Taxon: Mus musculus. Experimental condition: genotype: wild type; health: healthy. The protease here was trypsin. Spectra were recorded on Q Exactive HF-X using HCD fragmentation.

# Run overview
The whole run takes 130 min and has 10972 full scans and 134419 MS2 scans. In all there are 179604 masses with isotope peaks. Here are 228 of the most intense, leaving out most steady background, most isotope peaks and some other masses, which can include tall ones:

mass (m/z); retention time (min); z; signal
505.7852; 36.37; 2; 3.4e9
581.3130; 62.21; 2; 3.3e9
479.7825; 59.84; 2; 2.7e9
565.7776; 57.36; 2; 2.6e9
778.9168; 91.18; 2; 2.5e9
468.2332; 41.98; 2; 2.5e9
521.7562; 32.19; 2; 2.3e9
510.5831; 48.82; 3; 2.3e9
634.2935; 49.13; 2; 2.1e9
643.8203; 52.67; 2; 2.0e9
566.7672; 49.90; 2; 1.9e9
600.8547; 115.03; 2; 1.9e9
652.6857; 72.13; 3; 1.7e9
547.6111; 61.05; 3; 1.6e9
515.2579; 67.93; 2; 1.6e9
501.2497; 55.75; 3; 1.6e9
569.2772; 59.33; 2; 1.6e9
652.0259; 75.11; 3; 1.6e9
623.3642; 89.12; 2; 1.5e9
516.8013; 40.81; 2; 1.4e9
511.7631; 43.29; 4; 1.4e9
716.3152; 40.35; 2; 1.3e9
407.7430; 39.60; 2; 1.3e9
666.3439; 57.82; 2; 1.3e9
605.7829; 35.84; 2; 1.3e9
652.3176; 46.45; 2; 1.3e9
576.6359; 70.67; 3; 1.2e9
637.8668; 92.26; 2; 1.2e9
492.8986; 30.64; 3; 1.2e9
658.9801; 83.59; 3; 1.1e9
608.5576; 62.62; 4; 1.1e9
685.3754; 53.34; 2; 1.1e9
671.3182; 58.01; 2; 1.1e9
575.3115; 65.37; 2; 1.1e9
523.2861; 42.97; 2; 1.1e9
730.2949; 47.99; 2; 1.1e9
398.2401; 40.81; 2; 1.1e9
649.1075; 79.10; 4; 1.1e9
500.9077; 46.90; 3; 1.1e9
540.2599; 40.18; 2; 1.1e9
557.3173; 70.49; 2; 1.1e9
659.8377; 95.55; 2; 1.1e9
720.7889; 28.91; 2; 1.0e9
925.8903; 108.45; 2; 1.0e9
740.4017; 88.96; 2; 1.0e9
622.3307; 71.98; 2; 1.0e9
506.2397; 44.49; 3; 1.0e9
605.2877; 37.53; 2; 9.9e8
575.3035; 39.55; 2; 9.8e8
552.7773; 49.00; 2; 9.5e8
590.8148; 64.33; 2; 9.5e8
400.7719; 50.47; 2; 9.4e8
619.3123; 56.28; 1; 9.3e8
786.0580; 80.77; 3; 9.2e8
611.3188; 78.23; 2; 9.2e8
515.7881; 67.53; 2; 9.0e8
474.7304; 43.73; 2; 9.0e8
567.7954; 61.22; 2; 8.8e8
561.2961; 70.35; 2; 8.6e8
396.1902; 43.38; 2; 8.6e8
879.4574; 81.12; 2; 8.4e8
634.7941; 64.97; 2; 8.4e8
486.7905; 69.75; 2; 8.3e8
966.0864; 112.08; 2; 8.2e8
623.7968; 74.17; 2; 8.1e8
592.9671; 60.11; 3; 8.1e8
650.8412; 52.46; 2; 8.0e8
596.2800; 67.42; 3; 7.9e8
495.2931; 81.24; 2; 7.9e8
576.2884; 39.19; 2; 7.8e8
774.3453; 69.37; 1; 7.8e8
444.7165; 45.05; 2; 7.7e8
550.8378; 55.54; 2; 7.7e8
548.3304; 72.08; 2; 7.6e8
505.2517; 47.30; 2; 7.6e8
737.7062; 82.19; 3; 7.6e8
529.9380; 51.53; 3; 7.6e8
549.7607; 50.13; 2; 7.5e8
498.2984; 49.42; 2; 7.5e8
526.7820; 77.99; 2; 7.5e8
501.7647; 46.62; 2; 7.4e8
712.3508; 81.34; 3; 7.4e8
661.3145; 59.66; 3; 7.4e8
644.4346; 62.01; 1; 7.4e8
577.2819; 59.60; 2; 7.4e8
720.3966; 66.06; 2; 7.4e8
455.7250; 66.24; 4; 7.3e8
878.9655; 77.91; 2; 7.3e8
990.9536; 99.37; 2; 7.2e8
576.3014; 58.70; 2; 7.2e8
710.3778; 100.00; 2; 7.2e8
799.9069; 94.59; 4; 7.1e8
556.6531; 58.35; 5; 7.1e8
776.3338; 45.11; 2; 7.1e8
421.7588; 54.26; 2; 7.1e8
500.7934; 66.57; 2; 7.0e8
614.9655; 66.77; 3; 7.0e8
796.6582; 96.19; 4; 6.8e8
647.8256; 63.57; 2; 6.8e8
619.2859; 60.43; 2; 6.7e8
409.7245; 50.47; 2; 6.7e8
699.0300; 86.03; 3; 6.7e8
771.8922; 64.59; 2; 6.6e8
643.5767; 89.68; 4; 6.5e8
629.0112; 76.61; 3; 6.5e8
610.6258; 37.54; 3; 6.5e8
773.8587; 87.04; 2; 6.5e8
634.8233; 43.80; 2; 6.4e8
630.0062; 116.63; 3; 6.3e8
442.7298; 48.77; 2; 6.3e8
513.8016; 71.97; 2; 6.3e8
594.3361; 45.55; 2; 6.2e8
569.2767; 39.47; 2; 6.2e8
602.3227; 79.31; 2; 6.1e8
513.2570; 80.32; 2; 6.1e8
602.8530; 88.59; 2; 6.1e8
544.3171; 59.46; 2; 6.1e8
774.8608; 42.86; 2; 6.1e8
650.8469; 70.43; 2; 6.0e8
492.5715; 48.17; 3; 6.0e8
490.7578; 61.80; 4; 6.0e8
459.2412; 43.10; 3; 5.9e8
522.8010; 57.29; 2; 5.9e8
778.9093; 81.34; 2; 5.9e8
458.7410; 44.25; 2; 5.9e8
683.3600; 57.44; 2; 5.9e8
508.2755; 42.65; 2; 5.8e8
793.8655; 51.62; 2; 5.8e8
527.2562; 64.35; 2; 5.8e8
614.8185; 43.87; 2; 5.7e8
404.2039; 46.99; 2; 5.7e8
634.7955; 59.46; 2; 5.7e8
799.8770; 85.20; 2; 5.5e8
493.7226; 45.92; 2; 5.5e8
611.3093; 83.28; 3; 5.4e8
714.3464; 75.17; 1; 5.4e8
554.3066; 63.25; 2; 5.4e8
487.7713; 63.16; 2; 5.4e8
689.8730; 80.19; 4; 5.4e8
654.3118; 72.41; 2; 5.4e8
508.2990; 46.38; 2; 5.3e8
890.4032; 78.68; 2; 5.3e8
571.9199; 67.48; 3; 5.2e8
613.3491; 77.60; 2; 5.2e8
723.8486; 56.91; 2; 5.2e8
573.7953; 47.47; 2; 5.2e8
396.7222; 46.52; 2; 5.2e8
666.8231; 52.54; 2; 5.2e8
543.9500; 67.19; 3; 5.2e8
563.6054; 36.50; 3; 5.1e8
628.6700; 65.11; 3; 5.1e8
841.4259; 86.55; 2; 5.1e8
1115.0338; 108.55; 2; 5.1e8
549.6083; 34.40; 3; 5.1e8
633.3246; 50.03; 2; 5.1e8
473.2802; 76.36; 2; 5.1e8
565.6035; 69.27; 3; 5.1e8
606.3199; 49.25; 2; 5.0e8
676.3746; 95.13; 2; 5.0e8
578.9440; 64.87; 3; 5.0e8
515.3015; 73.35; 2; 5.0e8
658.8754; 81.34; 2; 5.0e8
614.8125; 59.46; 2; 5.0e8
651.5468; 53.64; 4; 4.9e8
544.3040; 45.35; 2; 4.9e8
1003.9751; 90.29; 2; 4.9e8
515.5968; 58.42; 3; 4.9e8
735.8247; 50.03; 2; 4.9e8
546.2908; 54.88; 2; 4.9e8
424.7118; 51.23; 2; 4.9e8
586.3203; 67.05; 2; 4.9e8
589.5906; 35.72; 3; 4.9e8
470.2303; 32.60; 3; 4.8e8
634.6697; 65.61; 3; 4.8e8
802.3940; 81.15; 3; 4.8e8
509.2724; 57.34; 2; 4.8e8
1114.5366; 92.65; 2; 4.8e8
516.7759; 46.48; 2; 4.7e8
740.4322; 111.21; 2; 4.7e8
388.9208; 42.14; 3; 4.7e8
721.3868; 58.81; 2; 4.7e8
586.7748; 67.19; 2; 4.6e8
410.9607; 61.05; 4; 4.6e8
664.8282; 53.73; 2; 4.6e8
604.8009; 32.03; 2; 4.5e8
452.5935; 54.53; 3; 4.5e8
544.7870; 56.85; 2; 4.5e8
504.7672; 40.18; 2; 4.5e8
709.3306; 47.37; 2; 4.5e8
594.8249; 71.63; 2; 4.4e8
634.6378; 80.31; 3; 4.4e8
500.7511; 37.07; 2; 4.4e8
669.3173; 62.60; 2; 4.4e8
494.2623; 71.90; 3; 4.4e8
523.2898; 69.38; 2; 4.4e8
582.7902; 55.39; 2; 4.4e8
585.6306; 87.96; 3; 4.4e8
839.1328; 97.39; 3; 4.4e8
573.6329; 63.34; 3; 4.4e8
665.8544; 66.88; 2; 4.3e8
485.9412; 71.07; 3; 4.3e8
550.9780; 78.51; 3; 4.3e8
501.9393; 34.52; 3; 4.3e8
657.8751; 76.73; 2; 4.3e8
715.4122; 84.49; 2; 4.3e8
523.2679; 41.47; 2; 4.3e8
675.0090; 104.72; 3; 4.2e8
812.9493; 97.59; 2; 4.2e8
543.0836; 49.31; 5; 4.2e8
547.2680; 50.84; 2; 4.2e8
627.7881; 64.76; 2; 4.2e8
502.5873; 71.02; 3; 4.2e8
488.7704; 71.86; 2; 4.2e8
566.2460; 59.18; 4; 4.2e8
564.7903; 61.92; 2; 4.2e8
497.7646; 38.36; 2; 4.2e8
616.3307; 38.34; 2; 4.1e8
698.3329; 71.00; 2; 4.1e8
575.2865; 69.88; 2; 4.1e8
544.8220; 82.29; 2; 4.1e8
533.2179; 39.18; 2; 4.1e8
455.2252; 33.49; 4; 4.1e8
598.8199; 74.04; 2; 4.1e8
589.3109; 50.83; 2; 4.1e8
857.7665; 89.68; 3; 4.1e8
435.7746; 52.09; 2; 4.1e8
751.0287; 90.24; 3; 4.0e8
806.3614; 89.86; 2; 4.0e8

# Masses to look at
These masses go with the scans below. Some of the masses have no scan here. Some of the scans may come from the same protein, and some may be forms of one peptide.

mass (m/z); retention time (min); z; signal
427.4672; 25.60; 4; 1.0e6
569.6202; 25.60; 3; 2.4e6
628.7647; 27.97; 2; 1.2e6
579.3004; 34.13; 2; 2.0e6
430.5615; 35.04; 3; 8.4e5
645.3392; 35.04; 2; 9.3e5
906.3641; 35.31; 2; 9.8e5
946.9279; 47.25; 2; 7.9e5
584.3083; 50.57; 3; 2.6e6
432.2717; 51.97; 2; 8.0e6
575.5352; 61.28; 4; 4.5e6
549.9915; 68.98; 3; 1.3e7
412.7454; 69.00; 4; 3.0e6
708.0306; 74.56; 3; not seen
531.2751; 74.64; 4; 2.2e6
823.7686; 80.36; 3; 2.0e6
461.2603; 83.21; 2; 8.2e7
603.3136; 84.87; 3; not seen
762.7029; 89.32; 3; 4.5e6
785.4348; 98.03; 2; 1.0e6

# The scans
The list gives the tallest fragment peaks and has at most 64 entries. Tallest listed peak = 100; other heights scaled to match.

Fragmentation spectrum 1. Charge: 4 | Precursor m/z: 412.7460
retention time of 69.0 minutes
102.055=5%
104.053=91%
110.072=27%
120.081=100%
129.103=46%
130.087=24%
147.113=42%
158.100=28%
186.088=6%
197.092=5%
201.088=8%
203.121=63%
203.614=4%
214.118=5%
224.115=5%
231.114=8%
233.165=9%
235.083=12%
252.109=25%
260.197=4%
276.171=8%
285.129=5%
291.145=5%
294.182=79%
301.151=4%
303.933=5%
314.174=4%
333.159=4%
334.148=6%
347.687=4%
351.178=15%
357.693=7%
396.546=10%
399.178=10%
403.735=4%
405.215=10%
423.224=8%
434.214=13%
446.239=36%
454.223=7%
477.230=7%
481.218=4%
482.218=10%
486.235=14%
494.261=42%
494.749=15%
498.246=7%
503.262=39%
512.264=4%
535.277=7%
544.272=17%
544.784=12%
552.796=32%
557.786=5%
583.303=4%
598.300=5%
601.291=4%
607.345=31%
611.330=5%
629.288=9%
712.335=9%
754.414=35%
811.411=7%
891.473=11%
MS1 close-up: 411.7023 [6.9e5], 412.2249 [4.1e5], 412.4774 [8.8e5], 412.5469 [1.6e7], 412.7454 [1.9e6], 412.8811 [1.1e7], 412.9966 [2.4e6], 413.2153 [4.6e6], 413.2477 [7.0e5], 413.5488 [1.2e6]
Top hit: KKPFAFSLGQGQVIK - 0.90
Assigned peaks:
102.055=5% ?
104.053=91% ?
110.072=27% ?
120.081=100% immonium F
129.103=46% b2^2+
130.087=24% y1-NH3
147.113=42% y1
158.100=28% ?
186.088=6% ?
197.092=5% ?
201.088=8% ?
203.121=63% ?
203.614=4% ?
214.118=5% ?
224.115=5% ?
231.114=8% ?
233.165=9% ?
235.083=12% ?
252.109=25% ?
260.197=4% y2
276.171=8% ?
285.129=5% ?
291.145=5% ?
294.182=79% ?
301.151=4% ?
303.933=5% ?
314.174=4% ?
333.159=4% ?
334.148=6% ?
347.687=4% ?
351.178=15% ?
357.693=7% ?
396.546=10% ?
399.178=10% ?
403.735=4% b7^2+
405.215=10% int(FSLG)
423.224=8% ?
434.214=13% ?
446.239=36% ?
454.223=7% ?
477.230=7% ?
481.218=4% ?
482.218=10% ?
486.235=14% ?
494.261=42% ?
494.749=15% ?
498.246=7% ?
503.262=39% ?
512.264=4% ?
535.277=7% ?
544.272=17% ?
544.784=12% ?
552.796=32% ?
557.786=5% ?
583.303=4% ?
598.300=5% ?
601.291=4% ?
607.345=31% ?
611.330=5% ?
629.288=9% ?
712.335=9% ?
754.414=35% ?
811.411=7% ?
891.473=11% ?
Probable second peptide in the scan: MVNHFIAEFK/3 at m/z 412.55, with 231.11 is b2; 294.18 is y2; 423.22 is y3; 482.22 is b4; 494.26 is y4; 607.35 is y5; 629.29 is b5; 754.41 is y6; 891.47 is y7

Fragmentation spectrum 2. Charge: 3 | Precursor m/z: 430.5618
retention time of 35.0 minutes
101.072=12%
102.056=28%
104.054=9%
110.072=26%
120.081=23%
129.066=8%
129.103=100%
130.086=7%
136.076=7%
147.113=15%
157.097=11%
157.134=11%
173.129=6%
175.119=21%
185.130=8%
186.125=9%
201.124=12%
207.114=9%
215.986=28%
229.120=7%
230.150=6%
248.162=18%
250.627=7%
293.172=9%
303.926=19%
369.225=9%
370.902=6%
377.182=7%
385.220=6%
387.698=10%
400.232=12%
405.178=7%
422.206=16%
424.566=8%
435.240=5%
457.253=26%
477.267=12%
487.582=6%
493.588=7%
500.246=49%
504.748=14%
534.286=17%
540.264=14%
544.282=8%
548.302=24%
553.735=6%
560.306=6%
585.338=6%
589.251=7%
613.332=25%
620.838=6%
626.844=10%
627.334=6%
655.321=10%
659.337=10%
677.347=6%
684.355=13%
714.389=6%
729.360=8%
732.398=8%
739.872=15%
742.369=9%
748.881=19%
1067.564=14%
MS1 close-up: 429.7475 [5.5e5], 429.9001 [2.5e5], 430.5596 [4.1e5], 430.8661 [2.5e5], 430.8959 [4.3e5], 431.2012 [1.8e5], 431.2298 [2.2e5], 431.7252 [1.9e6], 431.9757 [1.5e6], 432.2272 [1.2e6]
Top hit: IRDDLEATQTK - 0.99
Assigned peaks:
101.072=12% immonium Q
102.056=28% immonium E
104.054=9% ?
110.072=26% ?
120.081=23% ?
129.066=8% ?
129.103=100% y1-H2O
130.086=7% y1-NH3
136.076=7% ?
147.113=15% y1
157.097=11% ?
157.134=11% ?
173.129=6% ?
175.119=21% ?
185.130=8% ?
186.125=9% ?
201.124=12% ?
207.114=9% ?
215.986=28% ?
229.120=7% ?
230.150=6% y2-H2O
248.162=18% y2
250.627=7% b4^2+
293.172=9% ?
303.926=19% ?
369.225=9% ?
370.902=6% ?
377.182=7% ?
385.220=6% b3
387.698=10% ?
400.232=12% ?
405.178=7% ?
422.206=16% ?
424.566=8% ?
435.240=5% ?
457.253=26% ?
477.267=12% y4
487.582=6% ?
493.588=7% ?
500.246=49% b4
504.748=14% ?
534.286=17% ?
540.264=14% ?
544.282=8% ?
548.302=24% y5
553.735=6% ?
560.306=6% ?
585.338=6% a5
589.251=7% ?
613.332=25% b5
620.838=6% ?
626.844=10% ?
627.334=6% ?
655.321=10% ?
659.337=10% y6-H2O
677.347=6% y6
684.355=13% ?
714.389=6% ?
729.360=8% ?
732.398=8% ?
739.872=15% ?
742.369=9% b6
748.881=19% ?
1067.564=14% ?

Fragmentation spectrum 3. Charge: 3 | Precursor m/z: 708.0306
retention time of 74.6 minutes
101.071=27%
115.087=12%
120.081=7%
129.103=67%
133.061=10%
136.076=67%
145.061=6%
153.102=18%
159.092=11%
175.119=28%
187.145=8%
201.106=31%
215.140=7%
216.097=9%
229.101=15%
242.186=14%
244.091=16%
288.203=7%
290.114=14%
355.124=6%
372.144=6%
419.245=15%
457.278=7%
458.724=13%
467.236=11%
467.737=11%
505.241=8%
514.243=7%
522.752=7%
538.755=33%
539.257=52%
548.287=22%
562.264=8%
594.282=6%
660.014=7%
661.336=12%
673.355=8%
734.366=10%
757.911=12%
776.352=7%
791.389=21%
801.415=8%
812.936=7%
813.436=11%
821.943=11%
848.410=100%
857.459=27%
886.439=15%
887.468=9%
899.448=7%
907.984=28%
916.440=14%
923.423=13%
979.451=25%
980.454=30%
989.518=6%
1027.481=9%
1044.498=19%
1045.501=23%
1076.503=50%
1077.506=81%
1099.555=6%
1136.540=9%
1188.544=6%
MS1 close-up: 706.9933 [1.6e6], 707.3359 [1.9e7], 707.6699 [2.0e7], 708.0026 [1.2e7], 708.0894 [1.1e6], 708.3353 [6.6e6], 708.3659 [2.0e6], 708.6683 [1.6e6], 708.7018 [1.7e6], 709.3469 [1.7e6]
Top hit: GSYTAQFEHTILLRPTC[Carbamidomethyl]K - 0.90
Assigned peaks:
101.071=27% immonium Q
115.087=12% ?
120.081=7% immonium F
129.103=67% y1-H2O
133.061=10% ?
136.076=67% immonium Y
145.061=6% b2
153.102=18% ?
159.092=11% ?
175.119=28% ?
187.145=8% ?
201.106=31% ?
215.140=7% ?
216.097=9% ?
229.101=15% ?
242.186=14% ?
244.091=16% ?
288.203=7% ?
290.114=14% b3-H2O
355.124=6% ?
372.144=6% ?
419.245=15% ?
457.278=7% ?
458.724=13% ?
467.236=11% ?
467.737=11% ?
505.241=8% y4
514.243=7% ?
522.752=7% ?
538.755=33% ?
539.257=52% ?
548.287=22% ?
562.264=8% ?
594.282=6% ?
660.014=7% y16^3+
661.336=12% y5
673.355=8% ?
734.366=10% ?
757.911=12% y12^2+
776.352=7% ?
791.389=21% ?
801.415=8% ?
812.936=7% y13-H2O^2+
813.436=11% y13-NH3^2+
821.943=11% y13^2+
848.410=100% ?
857.459=27% y14^2+
886.439=15% ?
887.468=9% ?
899.448=7% ?
907.984=28% y15^2+
916.440=14% ?
923.423=13% ?
979.451=25% ?
980.454=30% ?
989.518=6% y16^2+
1027.481=9% ?
1044.498=19% ?
1045.501=23% ?
1076.503=50% ?
1077.506=81% ?
1099.555=6% ?
1136.540=9% ?
1188.544=6% ?
Probable second peptide in the scan: RGTGGVDTAAVGGVFDVSNADR/3 at m/z 707.68, with 175.12 is y1; 776.35 is y7; 886.44 is b10; 923.42 is y8; 1099.56 is b13; 1136.54 is y11

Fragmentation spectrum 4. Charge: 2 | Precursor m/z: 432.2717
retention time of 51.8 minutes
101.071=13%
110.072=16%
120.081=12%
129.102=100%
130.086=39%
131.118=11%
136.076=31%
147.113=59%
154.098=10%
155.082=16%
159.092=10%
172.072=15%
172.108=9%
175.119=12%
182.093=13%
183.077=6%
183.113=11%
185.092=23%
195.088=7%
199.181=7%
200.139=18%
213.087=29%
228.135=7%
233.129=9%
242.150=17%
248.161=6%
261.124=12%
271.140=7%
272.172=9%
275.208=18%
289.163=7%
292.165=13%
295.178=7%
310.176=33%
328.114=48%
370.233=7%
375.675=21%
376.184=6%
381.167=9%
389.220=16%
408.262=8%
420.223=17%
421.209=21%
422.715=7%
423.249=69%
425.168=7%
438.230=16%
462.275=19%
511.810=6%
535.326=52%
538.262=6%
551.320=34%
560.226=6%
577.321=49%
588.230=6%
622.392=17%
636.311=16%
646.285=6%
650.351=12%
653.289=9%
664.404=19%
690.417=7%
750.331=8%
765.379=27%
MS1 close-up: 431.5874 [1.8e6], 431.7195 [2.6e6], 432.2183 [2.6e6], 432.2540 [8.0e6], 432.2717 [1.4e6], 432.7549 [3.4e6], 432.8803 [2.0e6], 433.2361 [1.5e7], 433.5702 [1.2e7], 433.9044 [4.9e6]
Top hit: KALIQYK - 0.35; KALIYQK - 0.25; anything else - 0.40
Two adjacent residues could be the other way round.
Assigned peaks under the best match:
101.071=13% immonium Q
110.072=16% ?
120.081=12% ?
129.102=100% y1-H2O
130.086=39% y1-NH3
131.118=11% ?
136.076=31% immonium Y
147.113=59% y1
154.098=10% ?
155.082=16% ?
159.092=10% ?
172.072=15% ?
172.108=9% ?
175.119=12% ?
182.093=13% ?
183.077=6% ?
183.113=11% b2-NH3
185.092=23% ?
195.088=7% ?
199.181=7% ?
200.139=18% b2
213.087=29% ?
228.135=7% ?
233.129=9% ?
242.150=17% ?
248.161=6% ?
261.124=12% ?
271.140=7% ?
272.172=9% ?
275.208=18% ?
289.163=7% ?
292.165=13% y2-H2O
295.178=7% ?
310.176=33% y2
328.114=48% ?
370.233=7% ?
375.675=21% ?
376.184=6% ?
381.167=9% ?
389.220=16% ?
408.262=8% ?
420.223=17% y3-H2O
421.209=21% y3-NH3
422.715=7% ?
423.249=69% ?
425.168=7% ?
438.230=16% ?
462.275=19% ?
511.810=6% ?
535.326=52% ?
538.262=6% ?
551.320=34% y4
560.226=6% ?
577.321=49% ?
588.230=6% ?
622.392=17% ?
636.311=16% ?
646.285=6% ?
650.351=12% ?
653.289=9% ?
664.404=19% y5
690.417=7% ?
750.331=8% ?
765.379=27% ?

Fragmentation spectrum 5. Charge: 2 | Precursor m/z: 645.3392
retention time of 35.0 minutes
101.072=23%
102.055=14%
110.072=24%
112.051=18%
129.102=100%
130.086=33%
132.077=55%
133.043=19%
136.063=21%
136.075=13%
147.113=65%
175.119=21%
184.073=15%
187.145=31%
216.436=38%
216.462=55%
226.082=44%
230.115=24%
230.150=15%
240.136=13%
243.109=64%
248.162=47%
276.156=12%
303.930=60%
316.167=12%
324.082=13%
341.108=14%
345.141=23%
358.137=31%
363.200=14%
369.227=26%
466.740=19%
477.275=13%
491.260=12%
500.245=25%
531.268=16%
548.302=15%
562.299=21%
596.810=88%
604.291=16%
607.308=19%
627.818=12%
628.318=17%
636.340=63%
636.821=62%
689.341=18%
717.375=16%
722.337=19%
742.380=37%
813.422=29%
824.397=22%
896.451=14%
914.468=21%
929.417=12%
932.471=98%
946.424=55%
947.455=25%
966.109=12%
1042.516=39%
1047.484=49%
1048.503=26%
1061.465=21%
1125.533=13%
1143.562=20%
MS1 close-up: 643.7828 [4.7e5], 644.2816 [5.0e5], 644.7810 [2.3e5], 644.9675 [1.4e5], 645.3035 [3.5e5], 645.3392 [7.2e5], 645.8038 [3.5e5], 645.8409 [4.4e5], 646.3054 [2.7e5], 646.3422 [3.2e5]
Same neutral mass as scan 2, in a different charge state and at about the same time. The peaks in common include that scan's b4, b6, y1, y2, y4 and y5.
Top hit: IRDDLEATQTK - 0.99
Assigned peaks:
101.072=23% immonium Q
102.055=14% immonium E
110.072=24% ?
112.051=18% ?
129.102=100% y1-H2O
130.086=33% y1-NH3
132.077=55% ?
133.043=19% ?
136.063=21% ?
136.075=13% ?
147.113=65% y1
175.119=21% ?
184.073=15% ?
187.145=31% ?
216.436=38% ?
216.462=55% ?
226.082=44% ?
230.115=24% ?
230.150=15% y2-H2O
240.136=13% ?
243.109=64% ?
248.162=47% y2
276.156=12% ?
303.930=60% ?
316.167=12% ?
324.082=13% ?
341.108=14% ?
345.141=23% ?
358.137=31% ?
363.200=14% ?
369.227=26% ?
466.740=19% ?
477.275=13% y4
491.260=12% ?
500.245=25% b4
531.268=16% y5-NH3
548.302=15% y5
562.299=21% ?
596.810=88% ?
604.291=16% ?
607.308=19% ?
627.818=12% ?
628.318=17% ?
636.340=63% prec-H2O^2+
636.821=62% prec-NH3^2+
689.341=18% ?
717.375=16% ?
722.337=19% ?
742.380=37% b6
813.422=29% b7
824.397=22% ?
896.451=14% b8-H2O
914.468=21% b8
929.417=12% ?
932.471=98% ?
946.424=55% ?
947.455=25% ?
966.109=12% ?
1042.516=39% b9
1047.484=49% ?
1048.503=26% ?
1061.465=21% ?
1125.533=13% b10-H2O
1143.562=20% b10

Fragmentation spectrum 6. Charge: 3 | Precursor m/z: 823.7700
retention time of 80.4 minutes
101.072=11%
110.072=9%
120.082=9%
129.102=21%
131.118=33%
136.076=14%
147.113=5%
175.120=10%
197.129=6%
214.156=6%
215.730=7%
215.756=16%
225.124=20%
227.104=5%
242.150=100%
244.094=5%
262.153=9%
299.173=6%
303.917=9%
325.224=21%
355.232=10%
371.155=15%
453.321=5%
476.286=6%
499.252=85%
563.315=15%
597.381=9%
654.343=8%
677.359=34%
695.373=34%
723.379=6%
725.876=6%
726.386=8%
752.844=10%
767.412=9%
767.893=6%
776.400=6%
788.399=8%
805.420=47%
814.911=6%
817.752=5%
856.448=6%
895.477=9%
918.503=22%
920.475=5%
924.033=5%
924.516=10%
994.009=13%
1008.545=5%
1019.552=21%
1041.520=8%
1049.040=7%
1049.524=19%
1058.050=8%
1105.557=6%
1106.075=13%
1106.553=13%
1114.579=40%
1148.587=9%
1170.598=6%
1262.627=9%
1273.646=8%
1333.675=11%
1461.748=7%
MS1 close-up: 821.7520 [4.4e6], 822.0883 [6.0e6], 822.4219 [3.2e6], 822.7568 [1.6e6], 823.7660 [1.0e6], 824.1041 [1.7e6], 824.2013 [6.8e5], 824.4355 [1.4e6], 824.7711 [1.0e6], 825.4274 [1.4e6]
Top hit: LQIQFQHLQANETLQNSTLSR - 0.99
Assigned peaks:
101.072=11% immonium Q
110.072=9% immonium H
120.082=9% immonium F
129.102=21% ?
131.118=33% ?
136.076=14% ?
147.113=5% ?
175.120=10% y1
197.129=6% ?
214.156=6% a2
215.730=7% ?
215.756=16% ?
225.124=20% b2-NH3
227.104=5% ?
242.150=100% b2
244.094=5% int(NE)
262.153=9% y2
299.173=6% ?
303.917=9% ?
325.224=21% ?
355.232=10% b3
371.155=15% ?
453.321=5% ?
476.286=6% y4
499.252=85% ?
563.315=15% y5
597.381=9% ?
654.343=8% ?
677.359=34% y6
695.373=34% ?
723.379=6% ?
725.876=6% b12^2+
726.386=8% ?
752.844=10% ?
767.412=9% ?
767.893=6% b13-NH3^2+
776.400=6% b13^2+
788.399=8% y7-NH3
805.420=47% y7
814.911=6% ?
817.752=5% prec-H2O^3+
856.448=6% y15^2+
895.477=9% b7
918.503=22% y8
920.475=5% y16^2+
924.033=5% ?
924.516=10% ?
994.009=13% y17^2+
1008.545=5% ?
1019.552=21% y9
1041.520=8% ?
1049.040=7% y18-H2O^2+
1049.524=19% y18-NH3^2+
1058.050=8% y18^2+
1105.557=6% y19-H2O^2+
1106.075=13% y19-NH3^2+
1106.553=13% ?
1114.579=40% y19^2+
1148.587=9% y10
1170.598=6% ?
1262.627=9% y11
1273.646=8% ?
1333.675=11% y12
1461.748=7% y13

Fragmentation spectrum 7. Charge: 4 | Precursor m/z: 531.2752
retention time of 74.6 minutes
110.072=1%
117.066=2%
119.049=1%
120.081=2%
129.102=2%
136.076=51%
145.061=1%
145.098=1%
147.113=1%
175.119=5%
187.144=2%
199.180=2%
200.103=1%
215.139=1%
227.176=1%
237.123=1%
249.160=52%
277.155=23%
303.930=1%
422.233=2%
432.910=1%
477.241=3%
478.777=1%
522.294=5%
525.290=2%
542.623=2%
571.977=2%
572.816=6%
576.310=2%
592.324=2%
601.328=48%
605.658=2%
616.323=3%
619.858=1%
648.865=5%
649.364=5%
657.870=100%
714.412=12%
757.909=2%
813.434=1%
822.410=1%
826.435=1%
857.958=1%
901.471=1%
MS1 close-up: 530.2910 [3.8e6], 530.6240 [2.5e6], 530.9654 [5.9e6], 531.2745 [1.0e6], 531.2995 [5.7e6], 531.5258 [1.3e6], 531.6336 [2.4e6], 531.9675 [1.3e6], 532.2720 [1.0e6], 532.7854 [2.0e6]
Top hit: GSYTAQFEHTILLRPTC[Carbamidomethyl]K - 0.90
Assigned peaks:
110.072=1% immonium H
117.066=2% a2
119.049=1% ?
120.081=2% immonium F
129.102=2% y1-H2O
136.076=51% immonium Y
145.061=1% b2
145.098=1% ?
147.113=1% y1
175.119=5% ?
187.144=2% ?
199.180=2% ?
200.103=1% ?
215.139=1% ?
227.176=1% ?
237.123=1% ?
249.160=52% ?
277.155=23% ?
303.930=1% ?
422.233=2% ?
432.910=1% ?
477.241=3% ?
478.777=1% ?
522.294=5% ?
525.290=2% ?
542.623=2% ?
571.977=2% y14^3+
572.816=6% ?
576.310=2% ?
592.324=2% ?
601.328=48% ?
605.658=2% y15^3+
616.323=3% ?
619.858=1% y10^2+
648.865=5% ?
649.364=5% ?
657.870=100% ?
714.412=12% ?
757.909=2% y12^2+
813.434=1% y13-NH3^2+
822.410=1% ?
826.435=1% ?
857.958=1% b15^2+
901.471=1% ?

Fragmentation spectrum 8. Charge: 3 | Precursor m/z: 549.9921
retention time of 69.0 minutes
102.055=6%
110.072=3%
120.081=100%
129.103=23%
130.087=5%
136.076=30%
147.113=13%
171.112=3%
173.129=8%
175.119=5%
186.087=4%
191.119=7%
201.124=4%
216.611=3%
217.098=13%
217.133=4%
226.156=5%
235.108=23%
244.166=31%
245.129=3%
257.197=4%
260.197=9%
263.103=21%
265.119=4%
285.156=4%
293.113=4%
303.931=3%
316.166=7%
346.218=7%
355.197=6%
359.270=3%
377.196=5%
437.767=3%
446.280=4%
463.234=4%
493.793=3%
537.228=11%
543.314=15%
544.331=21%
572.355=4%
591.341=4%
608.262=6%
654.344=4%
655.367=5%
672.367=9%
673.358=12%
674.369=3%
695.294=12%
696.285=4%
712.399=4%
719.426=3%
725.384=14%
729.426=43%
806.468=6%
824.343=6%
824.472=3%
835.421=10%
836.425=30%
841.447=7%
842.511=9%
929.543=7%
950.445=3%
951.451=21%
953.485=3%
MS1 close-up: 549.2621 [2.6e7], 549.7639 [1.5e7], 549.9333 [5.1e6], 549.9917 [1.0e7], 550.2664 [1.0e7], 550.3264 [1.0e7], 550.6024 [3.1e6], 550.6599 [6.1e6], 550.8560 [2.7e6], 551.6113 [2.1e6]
Same neutral mass as scan 1, in a different charge state and at about the same time. Recurring here: that scan's b2^2+, y1 and y2.
Top hit: KKPFAFSLGQGQVIK - 0.99
Assigned peaks:
102.055=6% ?
110.072=3% ?
120.081=100% immonium F
129.103=23% b2^2+
130.087=5% y1-NH3
136.076=30% ?
147.113=13% y1
171.112=3% int(LG)
173.129=8% int(SL-CO)
175.119=5% ?
186.087=4% int(GQ)
191.119=7% ?
201.124=4% int(SL)
216.611=3% ?
217.098=13% int(FS-H2O)
217.133=4% int(PF-CO)
226.156=5% int(KP)
235.108=23% int(FS)
244.166=31% y4^2+
245.129=3% int(PF)
257.197=4% b2
260.197=9% y2
263.103=21% ?
265.119=4% ?
285.156=4% int(GQV)
293.113=4% ?
303.931=3% ?
316.166=7% int(PFA)
346.218=7% ?
355.197=6% ?
359.270=3% y3
377.196=5% ?
437.767=3% ?
446.280=4% ?
463.234=4% int(PFAF)
493.793=3% ?
537.228=11% ?
543.314=15% ?
544.331=21% ?
572.355=4% b5
591.341=4% ?
608.262=6% ?
654.344=4% ?
655.367=5% ?
672.367=9% ?
673.358=12% ?
674.369=3% ?
695.294=12% ?
696.285=4% ?
712.399=4% y7-NH3
719.426=3% b6
725.384=14% ?
729.426=43% y7
806.468=6% ?
824.343=6% ?
824.472=3% ?
835.421=10% ?
836.425=30% ?
841.447=7% ?
842.511=9% y8
929.543=7% y9
950.445=3% ?
951.451=21% ?
953.485=3% ?

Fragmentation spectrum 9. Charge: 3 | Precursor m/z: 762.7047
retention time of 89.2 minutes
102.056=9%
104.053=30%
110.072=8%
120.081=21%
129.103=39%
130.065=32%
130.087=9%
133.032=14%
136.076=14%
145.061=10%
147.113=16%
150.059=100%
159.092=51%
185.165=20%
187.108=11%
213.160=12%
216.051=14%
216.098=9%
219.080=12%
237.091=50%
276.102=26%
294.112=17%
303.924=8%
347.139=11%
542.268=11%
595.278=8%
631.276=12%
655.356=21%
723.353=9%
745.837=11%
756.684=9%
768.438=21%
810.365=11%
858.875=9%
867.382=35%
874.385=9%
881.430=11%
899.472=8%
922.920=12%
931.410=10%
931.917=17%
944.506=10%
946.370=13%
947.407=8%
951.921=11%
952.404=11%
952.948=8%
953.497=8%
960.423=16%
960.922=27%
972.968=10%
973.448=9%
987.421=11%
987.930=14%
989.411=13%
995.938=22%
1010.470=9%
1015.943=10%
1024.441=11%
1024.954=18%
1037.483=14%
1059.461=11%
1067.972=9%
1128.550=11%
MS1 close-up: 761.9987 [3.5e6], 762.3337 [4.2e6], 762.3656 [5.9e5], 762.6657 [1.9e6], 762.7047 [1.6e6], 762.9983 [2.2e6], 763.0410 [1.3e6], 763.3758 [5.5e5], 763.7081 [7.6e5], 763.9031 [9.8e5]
Top hit: RGEAQLLMNDFESAKGDFEK via the M+1 peak - 0.99
Assigned peaks:
102.056=9% immonium E
104.053=30% immonium M
110.072=8% ?
120.081=21% immonium F
129.103=39% y1-H2O
130.065=32% y2-NH3^2+
130.087=9% y1-NH3
133.032=14% ?
136.076=14% ?
145.061=10% ?
147.113=16% y1
150.059=100% ?
159.092=51% ?
185.165=20% ?
187.108=11% ?
213.160=12% ?
216.051=14% ?
216.098=9% ?
219.080=12% ?
237.091=50% ?
276.102=26% ?
294.112=17% ?
303.924=8% ?
347.139=11% ?
542.268=11% b5
595.278=8% y5
631.276=12% ?
655.356=21% b6
723.353=9% y6
745.837=11% ?
756.684=9% prec-NH3^3+
768.438=21% b7
810.365=11% ?
858.875=9% ?
867.382=35% ?
874.385=9% ?
881.430=11% y8
899.472=8% b8
922.920=12% b17-H2O^2+
931.410=10% ?
931.917=17% ?
944.506=10% ?
946.370=13% ?
947.407=8% ?
951.921=11% ?
952.404=11% ?
952.948=8% ?
953.497=8% ?
960.423=16% ?
960.922=27% ?
972.968=10% ?
973.448=9% ?
987.421=11% ?
987.930=14% ?
989.411=13% ?
995.938=22% ?
1010.470=9% y9
1015.943=10% ?
1024.441=11% ?
1024.954=18% ?
1037.483=14% ?
1059.461=11% ?
1067.972=9% ?
1128.550=11% b10

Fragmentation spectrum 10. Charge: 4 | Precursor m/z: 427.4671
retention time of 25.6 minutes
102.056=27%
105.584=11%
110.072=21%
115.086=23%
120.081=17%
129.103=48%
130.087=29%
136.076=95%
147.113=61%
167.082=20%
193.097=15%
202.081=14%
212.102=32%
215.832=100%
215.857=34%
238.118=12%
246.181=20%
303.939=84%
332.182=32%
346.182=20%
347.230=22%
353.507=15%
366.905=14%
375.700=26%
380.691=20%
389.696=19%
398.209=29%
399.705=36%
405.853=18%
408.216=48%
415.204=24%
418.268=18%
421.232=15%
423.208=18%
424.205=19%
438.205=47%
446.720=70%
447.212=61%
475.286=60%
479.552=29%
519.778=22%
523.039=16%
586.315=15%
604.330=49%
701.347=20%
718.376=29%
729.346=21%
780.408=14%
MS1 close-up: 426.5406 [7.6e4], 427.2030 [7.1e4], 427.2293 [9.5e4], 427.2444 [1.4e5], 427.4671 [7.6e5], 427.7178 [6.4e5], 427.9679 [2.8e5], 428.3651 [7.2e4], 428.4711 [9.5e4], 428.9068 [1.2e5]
Top hit: RKGEGYSNPNEGATVK - 0.99
Assigned peaks:
102.056=27% immonium E
105.584=11% ?
110.072=21% ?
115.086=23% ?
120.081=17% ?
129.103=48% y1-H2O
130.087=29% y1-NH3
136.076=95% immonium Y
147.113=61% y1
167.082=20% ?
193.097=15% ?
202.081=14% int(SN)
212.102=32% int(NP)
215.832=100% ?
215.857=34% ?
238.118=12% ?
246.181=20% y2
303.939=84% ?
332.182=32% ?
346.182=20% b6^2+
347.230=22% y3
353.507=15% ?
366.905=14% ?
375.700=26% ?
380.691=20% b7-H2O^2+
389.696=19% b7^2+
398.209=29% ?
399.705=36% y8-NH3^2+
405.853=18% ?
408.216=48% y8^2+
415.204=24% ?
418.268=18% y4
421.232=15% ?
423.208=18% prec-NH3^4+
424.205=19% ?
438.205=47% b8-NH3^2+
446.720=70% b8^2+
447.212=61% ?
475.286=60% y5
479.552=29% ?
519.778=22% ?
523.039=16% ?
586.315=15% y6-H2O
604.330=49% y6
701.347=20% y7-NH3
718.376=29% y7
729.346=21% ?
780.408=14% ?

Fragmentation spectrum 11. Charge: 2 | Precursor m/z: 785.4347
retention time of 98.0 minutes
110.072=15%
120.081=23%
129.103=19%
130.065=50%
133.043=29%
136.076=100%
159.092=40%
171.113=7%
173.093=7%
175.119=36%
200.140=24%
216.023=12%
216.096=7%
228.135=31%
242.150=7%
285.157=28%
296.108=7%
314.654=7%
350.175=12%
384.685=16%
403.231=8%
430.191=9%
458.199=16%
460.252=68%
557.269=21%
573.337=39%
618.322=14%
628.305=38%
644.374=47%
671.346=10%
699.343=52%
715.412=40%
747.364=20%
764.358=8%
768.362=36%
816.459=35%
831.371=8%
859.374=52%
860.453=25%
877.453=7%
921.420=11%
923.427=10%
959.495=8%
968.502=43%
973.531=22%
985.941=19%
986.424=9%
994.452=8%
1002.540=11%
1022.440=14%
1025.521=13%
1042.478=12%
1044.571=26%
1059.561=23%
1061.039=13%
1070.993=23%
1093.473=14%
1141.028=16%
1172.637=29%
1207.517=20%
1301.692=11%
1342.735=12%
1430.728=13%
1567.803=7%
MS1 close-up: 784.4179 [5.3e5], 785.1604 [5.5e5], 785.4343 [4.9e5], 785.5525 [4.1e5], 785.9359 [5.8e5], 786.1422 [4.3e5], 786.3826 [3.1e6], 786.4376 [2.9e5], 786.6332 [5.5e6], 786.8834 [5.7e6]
Top hit: NLGLQALLESEQVR - 0.99
Assigned peaks:
110.072=15% ?
120.081=23% ?
129.103=19% ?
130.065=50% ?
133.043=29% ?
136.076=100% ?
159.092=40% ?
171.113=7% ?
173.093=7% ?
175.119=36% y1
200.140=24% a2
216.023=12% ?
216.096=7% ?
228.135=31% b2
242.150=7% ?
285.157=28% b3
296.108=7% ?
314.654=7% ?
350.175=12% ?
384.685=16% ?
403.231=8% ?
430.191=9% ?
458.199=16% ?
460.252=68% ?
557.269=21% ?
573.337=39% ?
618.322=14% y5
628.305=38% ?
644.374=47% ?
671.346=10% ?
699.343=52% ?
715.412=40% ?
747.364=20% y6
764.358=8% ?
768.362=36% ?
816.459=35% ?
831.371=8% ?
859.374=52% ?
860.453=25% y7
877.453=7% ?
921.420=11% ?
923.427=10% ?
959.495=8% ?
968.502=43% ?
973.531=22% y8
985.941=19% ?
986.424=9% ?
994.452=8% ?
1002.540=11% ?
1022.440=14% ?
1025.521=13% ?
1042.478=12% ?
1044.571=26% y9
1059.561=23% ?
1061.039=13% ?
1070.993=23% ?
1093.473=14% ?
1141.028=16% ?
1172.637=29% y10
1207.517=20% ?
1301.692=11% ?
1342.735=12% y12
1430.728=13% ?
1567.803=7% ?
Probable second peptide in the scan: REGDVAAC[Carbamidomethyl]YANPSLAHEELGWTAALGLDR/4 at m/z 786.38, with 403.23 is y3; 458.20 is b4; 460.25 is y4; 557.27 is b5; 573.34 is y5; 628.31 is b6; 644.37 is y6; 699.34 is b7; 715.41 is y7; 816.46 is y8; 859.37 is b8; 1002.54 is y9; 1022.44 is b9; 1059.56 is y10; 1093.47 is b10; 1207.52 is b11; 1301.69 is y12; 1430.73 is y13

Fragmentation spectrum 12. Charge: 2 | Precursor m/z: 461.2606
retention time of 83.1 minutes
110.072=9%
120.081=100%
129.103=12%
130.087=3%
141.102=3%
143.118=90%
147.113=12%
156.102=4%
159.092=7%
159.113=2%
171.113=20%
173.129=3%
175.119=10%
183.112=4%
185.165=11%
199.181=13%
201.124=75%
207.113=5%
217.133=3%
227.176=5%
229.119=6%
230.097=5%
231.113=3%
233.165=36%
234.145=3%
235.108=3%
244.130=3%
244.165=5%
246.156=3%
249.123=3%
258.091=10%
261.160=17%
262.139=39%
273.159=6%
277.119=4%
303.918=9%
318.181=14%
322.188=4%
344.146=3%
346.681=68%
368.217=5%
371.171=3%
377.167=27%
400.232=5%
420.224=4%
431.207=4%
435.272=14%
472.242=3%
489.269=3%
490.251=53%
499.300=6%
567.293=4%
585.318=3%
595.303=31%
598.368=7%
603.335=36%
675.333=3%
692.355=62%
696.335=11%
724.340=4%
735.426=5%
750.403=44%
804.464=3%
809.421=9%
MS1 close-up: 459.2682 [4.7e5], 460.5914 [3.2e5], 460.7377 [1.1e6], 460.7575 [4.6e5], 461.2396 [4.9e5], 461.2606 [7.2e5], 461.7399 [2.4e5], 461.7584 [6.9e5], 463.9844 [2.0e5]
Top hit: GLFIIDDK via the M+1 peak - 0.90
Assigned peaks:
110.072=9% ?
120.081=100% immonium F
129.103=12% y1-H2O
130.087=3% y1-NH3
141.102=3% ?
143.118=90% a2
147.113=12% y1
156.102=4% ?
159.092=7% ?
159.113=2% ?
171.113=20% b2
173.129=3% ?
175.119=10% ?
183.112=4% ?
185.165=11% ?
199.181=13% int(II-CO)
201.124=75% int(ID-CO)
207.113=5% ?
217.133=3% ?
227.176=5% int(II)
229.119=6% int(ID)
230.097=5% ?
231.113=3% ?
233.165=36% int(LF-CO)
234.145=3% ?
235.108=3% ?
244.130=3% y2-H2O
244.165=5% ?
246.156=3% ?
249.123=3% ?
258.091=10% ?
261.160=17% int(LF)
262.139=39% y2
273.159=6% ?
277.119=4% ?
303.918=9% ?
318.181=14% b3
322.188=4% ?
344.146=3% int(IDD)
346.681=68% ?
368.217=5% ?
371.171=3% ?
377.167=27% y3
400.232=5% ?
420.224=4% ?
431.207=4% ?
435.272=14% ?
472.242=3% y4-H2O
489.269=3% int(FIID)
490.251=53% y4
499.300=6% ?
567.293=4% ?
585.318=3% ?
595.303=31% ?
598.368=7% ?
603.335=36% y5
675.333=3% ?
692.355=62% ?
696.335=11% ?
724.340=4% ?
735.426=5% ?
750.403=44% y6
804.464=3% ?
809.421=9% ?

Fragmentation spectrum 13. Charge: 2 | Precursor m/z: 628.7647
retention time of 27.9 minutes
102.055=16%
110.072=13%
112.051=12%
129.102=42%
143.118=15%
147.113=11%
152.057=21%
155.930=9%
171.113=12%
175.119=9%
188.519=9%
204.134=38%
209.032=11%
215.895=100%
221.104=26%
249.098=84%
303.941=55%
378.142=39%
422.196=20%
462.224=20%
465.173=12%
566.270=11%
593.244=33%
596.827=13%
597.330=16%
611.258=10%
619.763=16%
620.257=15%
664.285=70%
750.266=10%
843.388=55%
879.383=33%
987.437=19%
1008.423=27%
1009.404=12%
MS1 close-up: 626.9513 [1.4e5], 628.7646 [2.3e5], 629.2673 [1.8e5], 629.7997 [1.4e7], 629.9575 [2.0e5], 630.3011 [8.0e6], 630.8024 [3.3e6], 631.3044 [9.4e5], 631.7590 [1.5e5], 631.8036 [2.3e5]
Top hit: [Gln->pyro-Glu]-QHESQAMEEGK - 0.99
Assigned peaks:
102.055=16% immonium E
110.072=13% immonium H
112.051=12% ?
129.102=42% y1-H2O
143.118=15% ?
147.113=11% y1
152.057=21% ?
155.930=9% ?
171.113=12% ?
175.119=9% ?
188.519=9% ?
204.134=38% y2
209.032=11% ?
215.895=100% ?
221.104=26% a2
249.098=84% b2
303.941=55% ?
378.142=39% b3
422.196=20% ?
462.224=20% y4
465.173=12% b4
566.270=11% ?
593.244=33% ?
596.827=13% ?
597.330=16% ?
611.258=10% ?
619.763=16% prec-H2O^2+
620.257=15% prec-NH3^2+
664.285=70% ?
750.266=10% ?
843.388=55% ?
879.383=33% y8
987.437=19% ?
1008.423=27% y9
1009.404=12% ?

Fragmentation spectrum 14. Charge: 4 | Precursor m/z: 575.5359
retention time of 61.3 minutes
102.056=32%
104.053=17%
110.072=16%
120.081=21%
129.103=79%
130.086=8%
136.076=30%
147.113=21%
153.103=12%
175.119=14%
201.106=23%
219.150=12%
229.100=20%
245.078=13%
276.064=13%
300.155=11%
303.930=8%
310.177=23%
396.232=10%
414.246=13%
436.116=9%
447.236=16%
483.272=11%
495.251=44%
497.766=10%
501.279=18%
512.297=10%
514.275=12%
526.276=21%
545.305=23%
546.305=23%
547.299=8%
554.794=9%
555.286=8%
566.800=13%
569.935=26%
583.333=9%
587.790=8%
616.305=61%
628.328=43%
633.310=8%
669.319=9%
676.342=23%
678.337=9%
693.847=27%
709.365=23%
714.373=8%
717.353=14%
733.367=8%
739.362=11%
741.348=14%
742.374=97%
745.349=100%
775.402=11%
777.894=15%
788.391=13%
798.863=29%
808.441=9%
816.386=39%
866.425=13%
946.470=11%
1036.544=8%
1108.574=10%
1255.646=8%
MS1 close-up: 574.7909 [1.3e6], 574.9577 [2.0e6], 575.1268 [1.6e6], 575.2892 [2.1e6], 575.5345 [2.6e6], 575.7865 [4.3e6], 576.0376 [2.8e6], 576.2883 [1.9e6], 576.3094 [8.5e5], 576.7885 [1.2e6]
Top hit: RVGTSDEAPMFGDKVYVHYK - 0.99
Assigned peaks:
102.056=32% immonium E
104.053=17% immonium M
110.072=16% immonium H
120.081=21% immonium F
129.103=79% y1-H2O
130.086=8% y1-NH3
136.076=30% immonium Y
147.113=21% y1
153.103=12% ?
175.119=14% ?
201.106=23% int(PM-CO)
219.150=12% ?
229.100=20% int(PM)
245.078=13% int(DE)
276.064=13% ?
300.155=11% ?
303.930=8% ?
310.177=23% y2
396.232=10% b4-H2O
414.246=13% b4
436.116=9% ?
447.236=16% y3
483.272=11% b5-H2O
495.251=44% y12^3+
497.766=10% ?
501.279=18% b5
512.297=10% ?
514.275=12% ?
526.276=21% ?
545.305=23% ?
546.305=23% y4
547.299=8% ?
554.794=9% y9^2+
555.286=8% ?
566.800=13% ?
569.935=26% ?
583.333=9% ?
587.790=8% ?
616.305=61% b6
628.328=43% y10^2+
633.310=8% ?
669.319=9% ?
676.342=23% ?
678.337=9% ?
693.847=27% y11^2+
709.365=23% y5
714.373=8% ?
717.353=14% a7
733.367=8% y12-H2O^2+
739.362=11% ?
741.348=14% ?
742.374=97% y12^2+
745.349=100% b7
775.402=11% ?
777.894=15% y13^2+
788.391=13% a8
798.863=29% ?
808.441=9% y6
816.386=39% b8
866.425=13% ?
946.470=11% ?
1036.544=8% ?
1108.574=10% y9
1255.646=8% y10

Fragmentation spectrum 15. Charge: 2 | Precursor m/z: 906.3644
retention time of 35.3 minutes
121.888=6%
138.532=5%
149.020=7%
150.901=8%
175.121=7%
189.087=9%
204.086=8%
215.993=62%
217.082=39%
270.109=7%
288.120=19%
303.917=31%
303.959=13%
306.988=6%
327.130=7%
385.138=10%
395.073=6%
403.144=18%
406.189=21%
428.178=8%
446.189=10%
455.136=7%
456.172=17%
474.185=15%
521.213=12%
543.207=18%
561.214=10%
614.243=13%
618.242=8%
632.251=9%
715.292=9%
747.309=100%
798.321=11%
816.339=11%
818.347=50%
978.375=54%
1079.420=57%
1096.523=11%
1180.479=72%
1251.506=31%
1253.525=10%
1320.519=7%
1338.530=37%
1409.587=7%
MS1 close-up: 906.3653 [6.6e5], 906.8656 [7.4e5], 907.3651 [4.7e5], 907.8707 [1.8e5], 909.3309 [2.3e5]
Top hit: SEADASATTC[Carbamidomethyl]APEDC[Carbamidomethyl]AR - 0.99
Assigned peaks:
121.888=6% ?
138.532=5% ?
149.020=7% ?
150.901=8% ?
175.121=7% y1
189.087=9% a2
204.086=8% ?
215.993=62% ?
217.082=39% b2
270.109=7% b3-H2O
288.120=19% b3
303.917=31% ?
303.959=13% ?
306.988=6% ?
327.130=7% ?
385.138=10% b4-H2O
395.073=6% ?
403.144=18% b4
406.189=21% y3
428.178=8% ?
446.189=10% a5
455.136=7% ?
456.172=17% b5-H2O
474.185=15% b5
521.213=12% y4
543.207=18% b6-H2O
561.214=10% b6
614.243=13% b7-H2O
618.242=8% ?
632.251=9% b7
715.292=9% b8-H2O
747.309=100% y6
798.321=11% y15^2+
816.339=11% b9-H2O
818.347=50% y7
978.375=54% y8
1079.420=57% y9
1096.523=11% ?
1180.479=72% y10
1251.506=31% y11
1253.525=10% ?
1320.519=7% y12-H2O
1338.530=37% y12
1409.587=7% y13

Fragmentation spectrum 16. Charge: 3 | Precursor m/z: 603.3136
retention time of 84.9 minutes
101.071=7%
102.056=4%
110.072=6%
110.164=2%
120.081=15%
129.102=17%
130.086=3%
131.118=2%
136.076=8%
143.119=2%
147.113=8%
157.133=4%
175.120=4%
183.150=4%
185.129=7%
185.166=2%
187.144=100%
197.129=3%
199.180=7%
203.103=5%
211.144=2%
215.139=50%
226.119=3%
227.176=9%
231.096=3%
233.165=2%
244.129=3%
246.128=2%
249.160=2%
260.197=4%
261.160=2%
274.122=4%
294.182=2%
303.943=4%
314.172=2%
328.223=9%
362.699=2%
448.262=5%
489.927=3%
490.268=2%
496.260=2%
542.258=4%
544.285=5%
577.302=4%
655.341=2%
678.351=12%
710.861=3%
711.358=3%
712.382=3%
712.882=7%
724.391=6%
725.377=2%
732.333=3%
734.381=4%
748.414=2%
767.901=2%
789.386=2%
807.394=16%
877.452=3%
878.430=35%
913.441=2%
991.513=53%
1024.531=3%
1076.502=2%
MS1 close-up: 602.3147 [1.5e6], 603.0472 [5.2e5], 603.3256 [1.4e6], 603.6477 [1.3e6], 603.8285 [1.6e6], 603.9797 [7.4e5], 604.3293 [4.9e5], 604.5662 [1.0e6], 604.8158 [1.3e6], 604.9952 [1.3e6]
Top hit: IC[Carbamidomethyl]LFVVYSTHADQVR - 0.60; anything else - 0.40
Assigned peaks:
101.071=7% immonium Q
102.056=4% ?
110.072=6% immonium H
110.164=2% ?
120.081=15% immonium F
129.102=17% ?
130.086=3% ?
131.118=2% ?
136.076=8% immonium Y
143.119=2% ?
147.113=8% ?
157.133=4% ?
175.120=4% y1
183.150=4% ?
185.129=7% ?
185.166=2% ?
187.144=100% ?
197.129=3% ?
199.180=7% ?
203.103=5% ?
211.144=2% ?
215.139=50% ?
226.119=3% ?
227.176=9% ?
231.096=3% ?
233.165=2% ?
244.129=3% ?
246.128=2% a2
249.160=2% ?
260.197=4% ?
261.160=2% ?
274.122=4% b2
294.182=2% ?
303.943=4% ?
314.172=2% ?
328.223=9% ?
362.699=2% ?
448.262=5% ?
489.927=3% ?
490.268=2% ?
496.260=2% ?
542.258=4% ?
544.285=5% ?
577.302=4% ?
655.341=2% ?
678.351=12% ?
710.861=3% ?
711.358=3% y12^2+
712.382=3% ?
712.882=7% ?
724.391=6% ?
725.377=2% y6
732.333=3% ?
734.381=4% ?
748.414=2% ?
767.901=2% y13^2+
789.386=2% ?
807.394=16% ?
877.452=3% b7-H2O
878.430=35% ?
913.441=2% y8
991.513=53% ?
1024.531=3% ?
1076.502=2% y9
Probable second peptide in the scan: TILAETEGMLK/2 at m/z 603.33, with 147.11 is y1; 215.14 is b2; 260.20 is y2; 328.22 is b3; 577.30 is y5; 678.35 is y6; 807.39 is y7; 878.43 is y8; 991.51 is y9

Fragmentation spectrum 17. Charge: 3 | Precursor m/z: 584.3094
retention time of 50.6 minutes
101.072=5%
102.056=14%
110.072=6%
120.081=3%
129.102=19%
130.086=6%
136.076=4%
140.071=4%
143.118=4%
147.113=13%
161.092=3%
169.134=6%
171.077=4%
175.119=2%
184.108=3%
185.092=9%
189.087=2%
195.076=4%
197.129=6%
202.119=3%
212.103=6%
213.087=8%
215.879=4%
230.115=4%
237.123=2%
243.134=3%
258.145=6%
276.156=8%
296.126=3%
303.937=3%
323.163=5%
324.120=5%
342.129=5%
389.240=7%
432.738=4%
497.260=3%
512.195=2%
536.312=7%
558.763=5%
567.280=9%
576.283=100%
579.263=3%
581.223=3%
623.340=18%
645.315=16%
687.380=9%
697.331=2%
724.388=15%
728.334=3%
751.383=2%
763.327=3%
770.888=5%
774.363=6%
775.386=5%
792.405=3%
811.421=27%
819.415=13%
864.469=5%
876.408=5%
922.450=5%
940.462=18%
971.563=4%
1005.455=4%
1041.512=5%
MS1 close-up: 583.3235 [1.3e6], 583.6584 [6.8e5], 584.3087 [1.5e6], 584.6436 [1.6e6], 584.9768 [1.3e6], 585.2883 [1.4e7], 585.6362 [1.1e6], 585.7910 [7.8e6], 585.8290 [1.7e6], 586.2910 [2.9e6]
Top hit: LPSRPGAQGIEPQNMR - 0.90
Assigned peaks:
101.072=5% immonium Q
102.056=14% immonium E
110.072=6% ?
120.081=3% ?
129.102=19% ?
130.086=6% ?
136.076=4% ?
140.071=4% ?
143.118=4% ?
147.113=13% ?
161.092=3% ?
169.134=6% ?
171.077=4% ?
175.119=2% y1
184.108=3% ?
185.092=9% ?
189.087=2% ?
195.076=4% ?
197.129=6% ?
202.119=3% ?
212.103=6% ?
213.087=8% ?
215.879=4% ?
230.115=4% ?
237.123=2% ?
243.134=3% ?
258.145=6% ?
276.156=8% ?
296.126=3% ?
303.937=3% ?
323.163=5% y5^2+
324.120=5% ?
342.129=5% ?
389.240=7% ?
432.738=4% b9^2+
497.260=3% ?
512.195=2% ?
536.312=7% ?
558.763=5% ?
567.280=9% ?
576.283=100% ?
579.263=3% ?
581.223=3% ?
623.340=18% ?
645.315=16% y5
687.380=9% ?
697.331=2% ?
724.388=15% ?
728.334=3% ?
751.383=2% ?
763.327=3% ?
770.888=5% y14^2+
774.363=6% y6
775.386=5% ?
792.405=3% ?
811.421=27% ?
819.415=13% y15^2+
864.469=5% b9
876.408=5% ?
922.450=5% ?
940.462=18% ?
971.563=4% ?
1005.455=4% ?
1041.512=5% ?
Probable second peptide in the scan: QTESTSFLEK/2 at m/z 585.29, with 147.11 is y1; 230.12 is b2; 276.16 is y2; 389.24 is y3; 536.31 is y4; 623.34 is y5; 724.39 is y6; 811.42 is y7; 940.46 is y8; 1041.51 is y9

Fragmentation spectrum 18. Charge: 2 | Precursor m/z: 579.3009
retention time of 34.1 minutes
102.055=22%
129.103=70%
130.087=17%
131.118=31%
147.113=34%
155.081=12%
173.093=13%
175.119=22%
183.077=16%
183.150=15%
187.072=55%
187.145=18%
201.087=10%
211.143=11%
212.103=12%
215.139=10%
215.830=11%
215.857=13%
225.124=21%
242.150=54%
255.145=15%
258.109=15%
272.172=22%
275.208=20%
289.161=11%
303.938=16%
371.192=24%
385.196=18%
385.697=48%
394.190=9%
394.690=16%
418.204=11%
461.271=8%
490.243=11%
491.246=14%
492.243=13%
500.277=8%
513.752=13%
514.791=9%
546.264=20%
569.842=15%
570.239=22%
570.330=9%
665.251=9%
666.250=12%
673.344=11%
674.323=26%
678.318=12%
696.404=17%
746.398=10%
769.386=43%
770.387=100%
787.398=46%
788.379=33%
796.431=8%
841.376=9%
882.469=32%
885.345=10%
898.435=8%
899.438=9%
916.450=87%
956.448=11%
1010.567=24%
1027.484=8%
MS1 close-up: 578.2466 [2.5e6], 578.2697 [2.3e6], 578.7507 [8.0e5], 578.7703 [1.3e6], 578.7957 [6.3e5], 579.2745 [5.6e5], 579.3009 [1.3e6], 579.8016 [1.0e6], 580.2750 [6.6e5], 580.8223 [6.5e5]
Top hit: LQELQQENR - 0.99
Assigned peaks:
102.055=22% immonium E
129.103=70% ?
130.087=17% ?
131.118=31% ?
147.113=34% ?
155.081=12% ?
173.093=13% ?
175.119=22% y1
183.077=16% ?
183.150=15% ?
187.072=55% ?
187.145=18% ?
201.087=10% ?
211.143=11% ?
212.103=12% ?
215.139=10% ?
215.830=11% ?
215.857=13% ?
225.124=21% b2-NH3
242.150=54% b2
255.145=15% ?
258.109=15% int(QE)
272.172=22% ?
275.208=20% ?
289.161=11% y2
303.938=16% ?
371.192=24% b3
385.196=18% ?
385.697=48% y6-NH3^2+
394.190=9% ?
394.690=16% ?
418.204=11% y3
461.271=8% ?
490.243=11% ?
491.246=14% ?
492.243=13% ?
500.277=8% ?
513.752=13% y8-H2O^2+
514.791=9% ?
546.264=20% y4
569.842=15% ?
570.239=22% ?
570.330=9% ?
665.251=9% ?
666.250=12% ?
673.344=11% ?
674.323=26% y5
678.318=12% ?
696.404=17% ?
746.398=10% ?
769.386=43% ?
770.387=100% ?
787.398=46% ?
788.379=33% ?
796.431=8% ?
841.376=9% ?
882.469=32% ?
885.345=10% ?
898.435=8% y7-H2O
899.438=9% y7-H2O 13C
916.450=87% y7
956.448=11% ?
1010.567=24% ?
1027.484=8% y8-NH3

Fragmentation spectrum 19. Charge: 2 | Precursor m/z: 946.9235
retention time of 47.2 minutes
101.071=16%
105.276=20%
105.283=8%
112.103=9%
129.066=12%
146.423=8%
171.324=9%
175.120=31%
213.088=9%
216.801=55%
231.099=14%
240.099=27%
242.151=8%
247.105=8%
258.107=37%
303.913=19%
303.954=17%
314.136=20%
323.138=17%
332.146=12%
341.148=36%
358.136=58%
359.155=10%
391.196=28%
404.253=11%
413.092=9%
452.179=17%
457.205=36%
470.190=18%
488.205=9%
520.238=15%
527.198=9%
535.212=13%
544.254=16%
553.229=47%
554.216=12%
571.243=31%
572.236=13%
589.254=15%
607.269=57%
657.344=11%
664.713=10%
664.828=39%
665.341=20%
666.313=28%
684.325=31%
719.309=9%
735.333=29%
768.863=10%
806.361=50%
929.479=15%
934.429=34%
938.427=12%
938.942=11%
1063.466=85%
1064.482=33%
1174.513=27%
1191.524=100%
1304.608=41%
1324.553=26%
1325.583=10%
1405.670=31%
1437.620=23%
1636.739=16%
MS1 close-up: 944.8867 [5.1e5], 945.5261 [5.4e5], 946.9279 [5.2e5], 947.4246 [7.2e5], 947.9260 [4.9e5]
Top hit: EQTETIQEQAQSETDR - 0.90
Assigned peaks:
101.071=16% immonium Q
105.276=20% ?
105.283=8% ?
112.103=9% ?
129.066=12% ?
146.423=8% ?
171.324=9% ?
175.120=31% y1
213.088=9% int(TE-H2O)
216.801=55% ?
231.099=14% int(TE)
240.099=27% b2-H2O
242.151=8% int(IQ)
247.105=8% ?
258.107=37% b2
303.913=19% ?
303.954=17% ?
314.136=20% int(TET-H2O)
323.138=17% ?
332.146=12% int(TET)
341.148=36% b3-H2O
358.136=58% ?
359.155=10% b3
391.196=28% y3
404.253=11% ?
413.092=9% ?
452.179=17% ?
457.205=36% int(QEQA)
470.190=18% b4-H2O
488.205=9% b4
520.238=15% y4
527.198=9% ?
535.212=13% ?
544.254=16% ?
553.229=47% ?
554.216=12% ?
571.243=31% b5-H2O
572.236=13% ?
589.254=15% b5
607.269=57% y5
657.344=11% ?
664.713=10% ?
664.828=39% ?
665.341=20% ?
666.313=28% ?
684.325=31% b6-H2O
719.309=9% ?
735.333=29% y6
768.863=10% ?
806.361=50% y7
929.479=15% ?
934.429=34% y8
938.427=12% prec-NH3^2+
938.942=11% ?
1063.466=85% y9
1064.482=33% ?
1174.513=27% y10-NH3
1191.524=100% y10
1304.608=41% y11
1324.553=26% ?
1325.583=10% ?
1405.670=31% y12
1437.620=23% ?
1636.739=16% ?

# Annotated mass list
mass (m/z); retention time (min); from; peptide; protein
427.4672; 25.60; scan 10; RKGEGYSNPNEGATVK; Fkbp5
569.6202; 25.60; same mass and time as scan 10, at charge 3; RKGEGYSNPNEGATVK; Fkbp5
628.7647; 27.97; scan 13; [Gln->pyro-Glu]-QHESQAMEEGK; Fkbp5
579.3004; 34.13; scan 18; LQELQQENR; Akap9
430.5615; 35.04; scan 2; IRDDLEATQTK; Akap9
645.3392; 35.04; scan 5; IRDDLEATQTK; Akap9
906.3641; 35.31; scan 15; SEADASATTC[Carbamidomethyl]APEDC[Carbamidomethyl]AR; Akap9
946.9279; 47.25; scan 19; EQTETIQEQAQSETDR; Akap9
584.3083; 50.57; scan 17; LPSRPGAQGIEPQNMR; Gatad2b
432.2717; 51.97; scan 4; KALIQYK (only a guess); -
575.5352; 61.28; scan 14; RVGTSDEAPMFGDKVYVHYK; Fkbp5
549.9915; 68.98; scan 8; KKPFAFSLGQGQVIK; Fkbp5
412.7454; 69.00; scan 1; KKPFAFSLGQGQVIK; Fkbp5
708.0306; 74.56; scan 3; GSYTAQFEHTILLRPTC[Carbamidomethyl]K; Metap2
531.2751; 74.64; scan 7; GSYTAQFEHTILLRPTC[Carbamidomethyl]K; Metap2
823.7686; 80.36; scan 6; LQIQFQHLQANETLQNSTLSR; Akap9
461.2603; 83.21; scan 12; GLFIIDDK via the M+1 peak; -
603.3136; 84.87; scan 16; IC[Carbamidomethyl]LFVVYSTHADQVR (uncertain); Akap9, if the peptide is right
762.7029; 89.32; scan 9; RGEAQLLMNDFESAKGDFEK via the M+1 peak; Fkbp5
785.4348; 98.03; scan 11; NLGLQALLESEQVR; Akap9

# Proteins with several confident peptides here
- Scans 1, 8, 9, 10, 13 and 14: 5 peptides of Peptidyl-prolyl cis-trans isomerase FKBP5 (Fkbp5, Q64378). These scans cover residues 39-58, 74-88, 154-169, 357-376 and 441-451 of its 456 residues.
- Scans 2, 5, 6, 11, 15, 18 and 19: 6 peptides of A-kinase anchor protein 9 (Akap9, Q70FJ1). These scans cover residues 224-244, 853-863, 1734-1750, 2204-2212, 2476-2491 and 3186-3199 of its 3797 residues. Scan 16 may belong here too.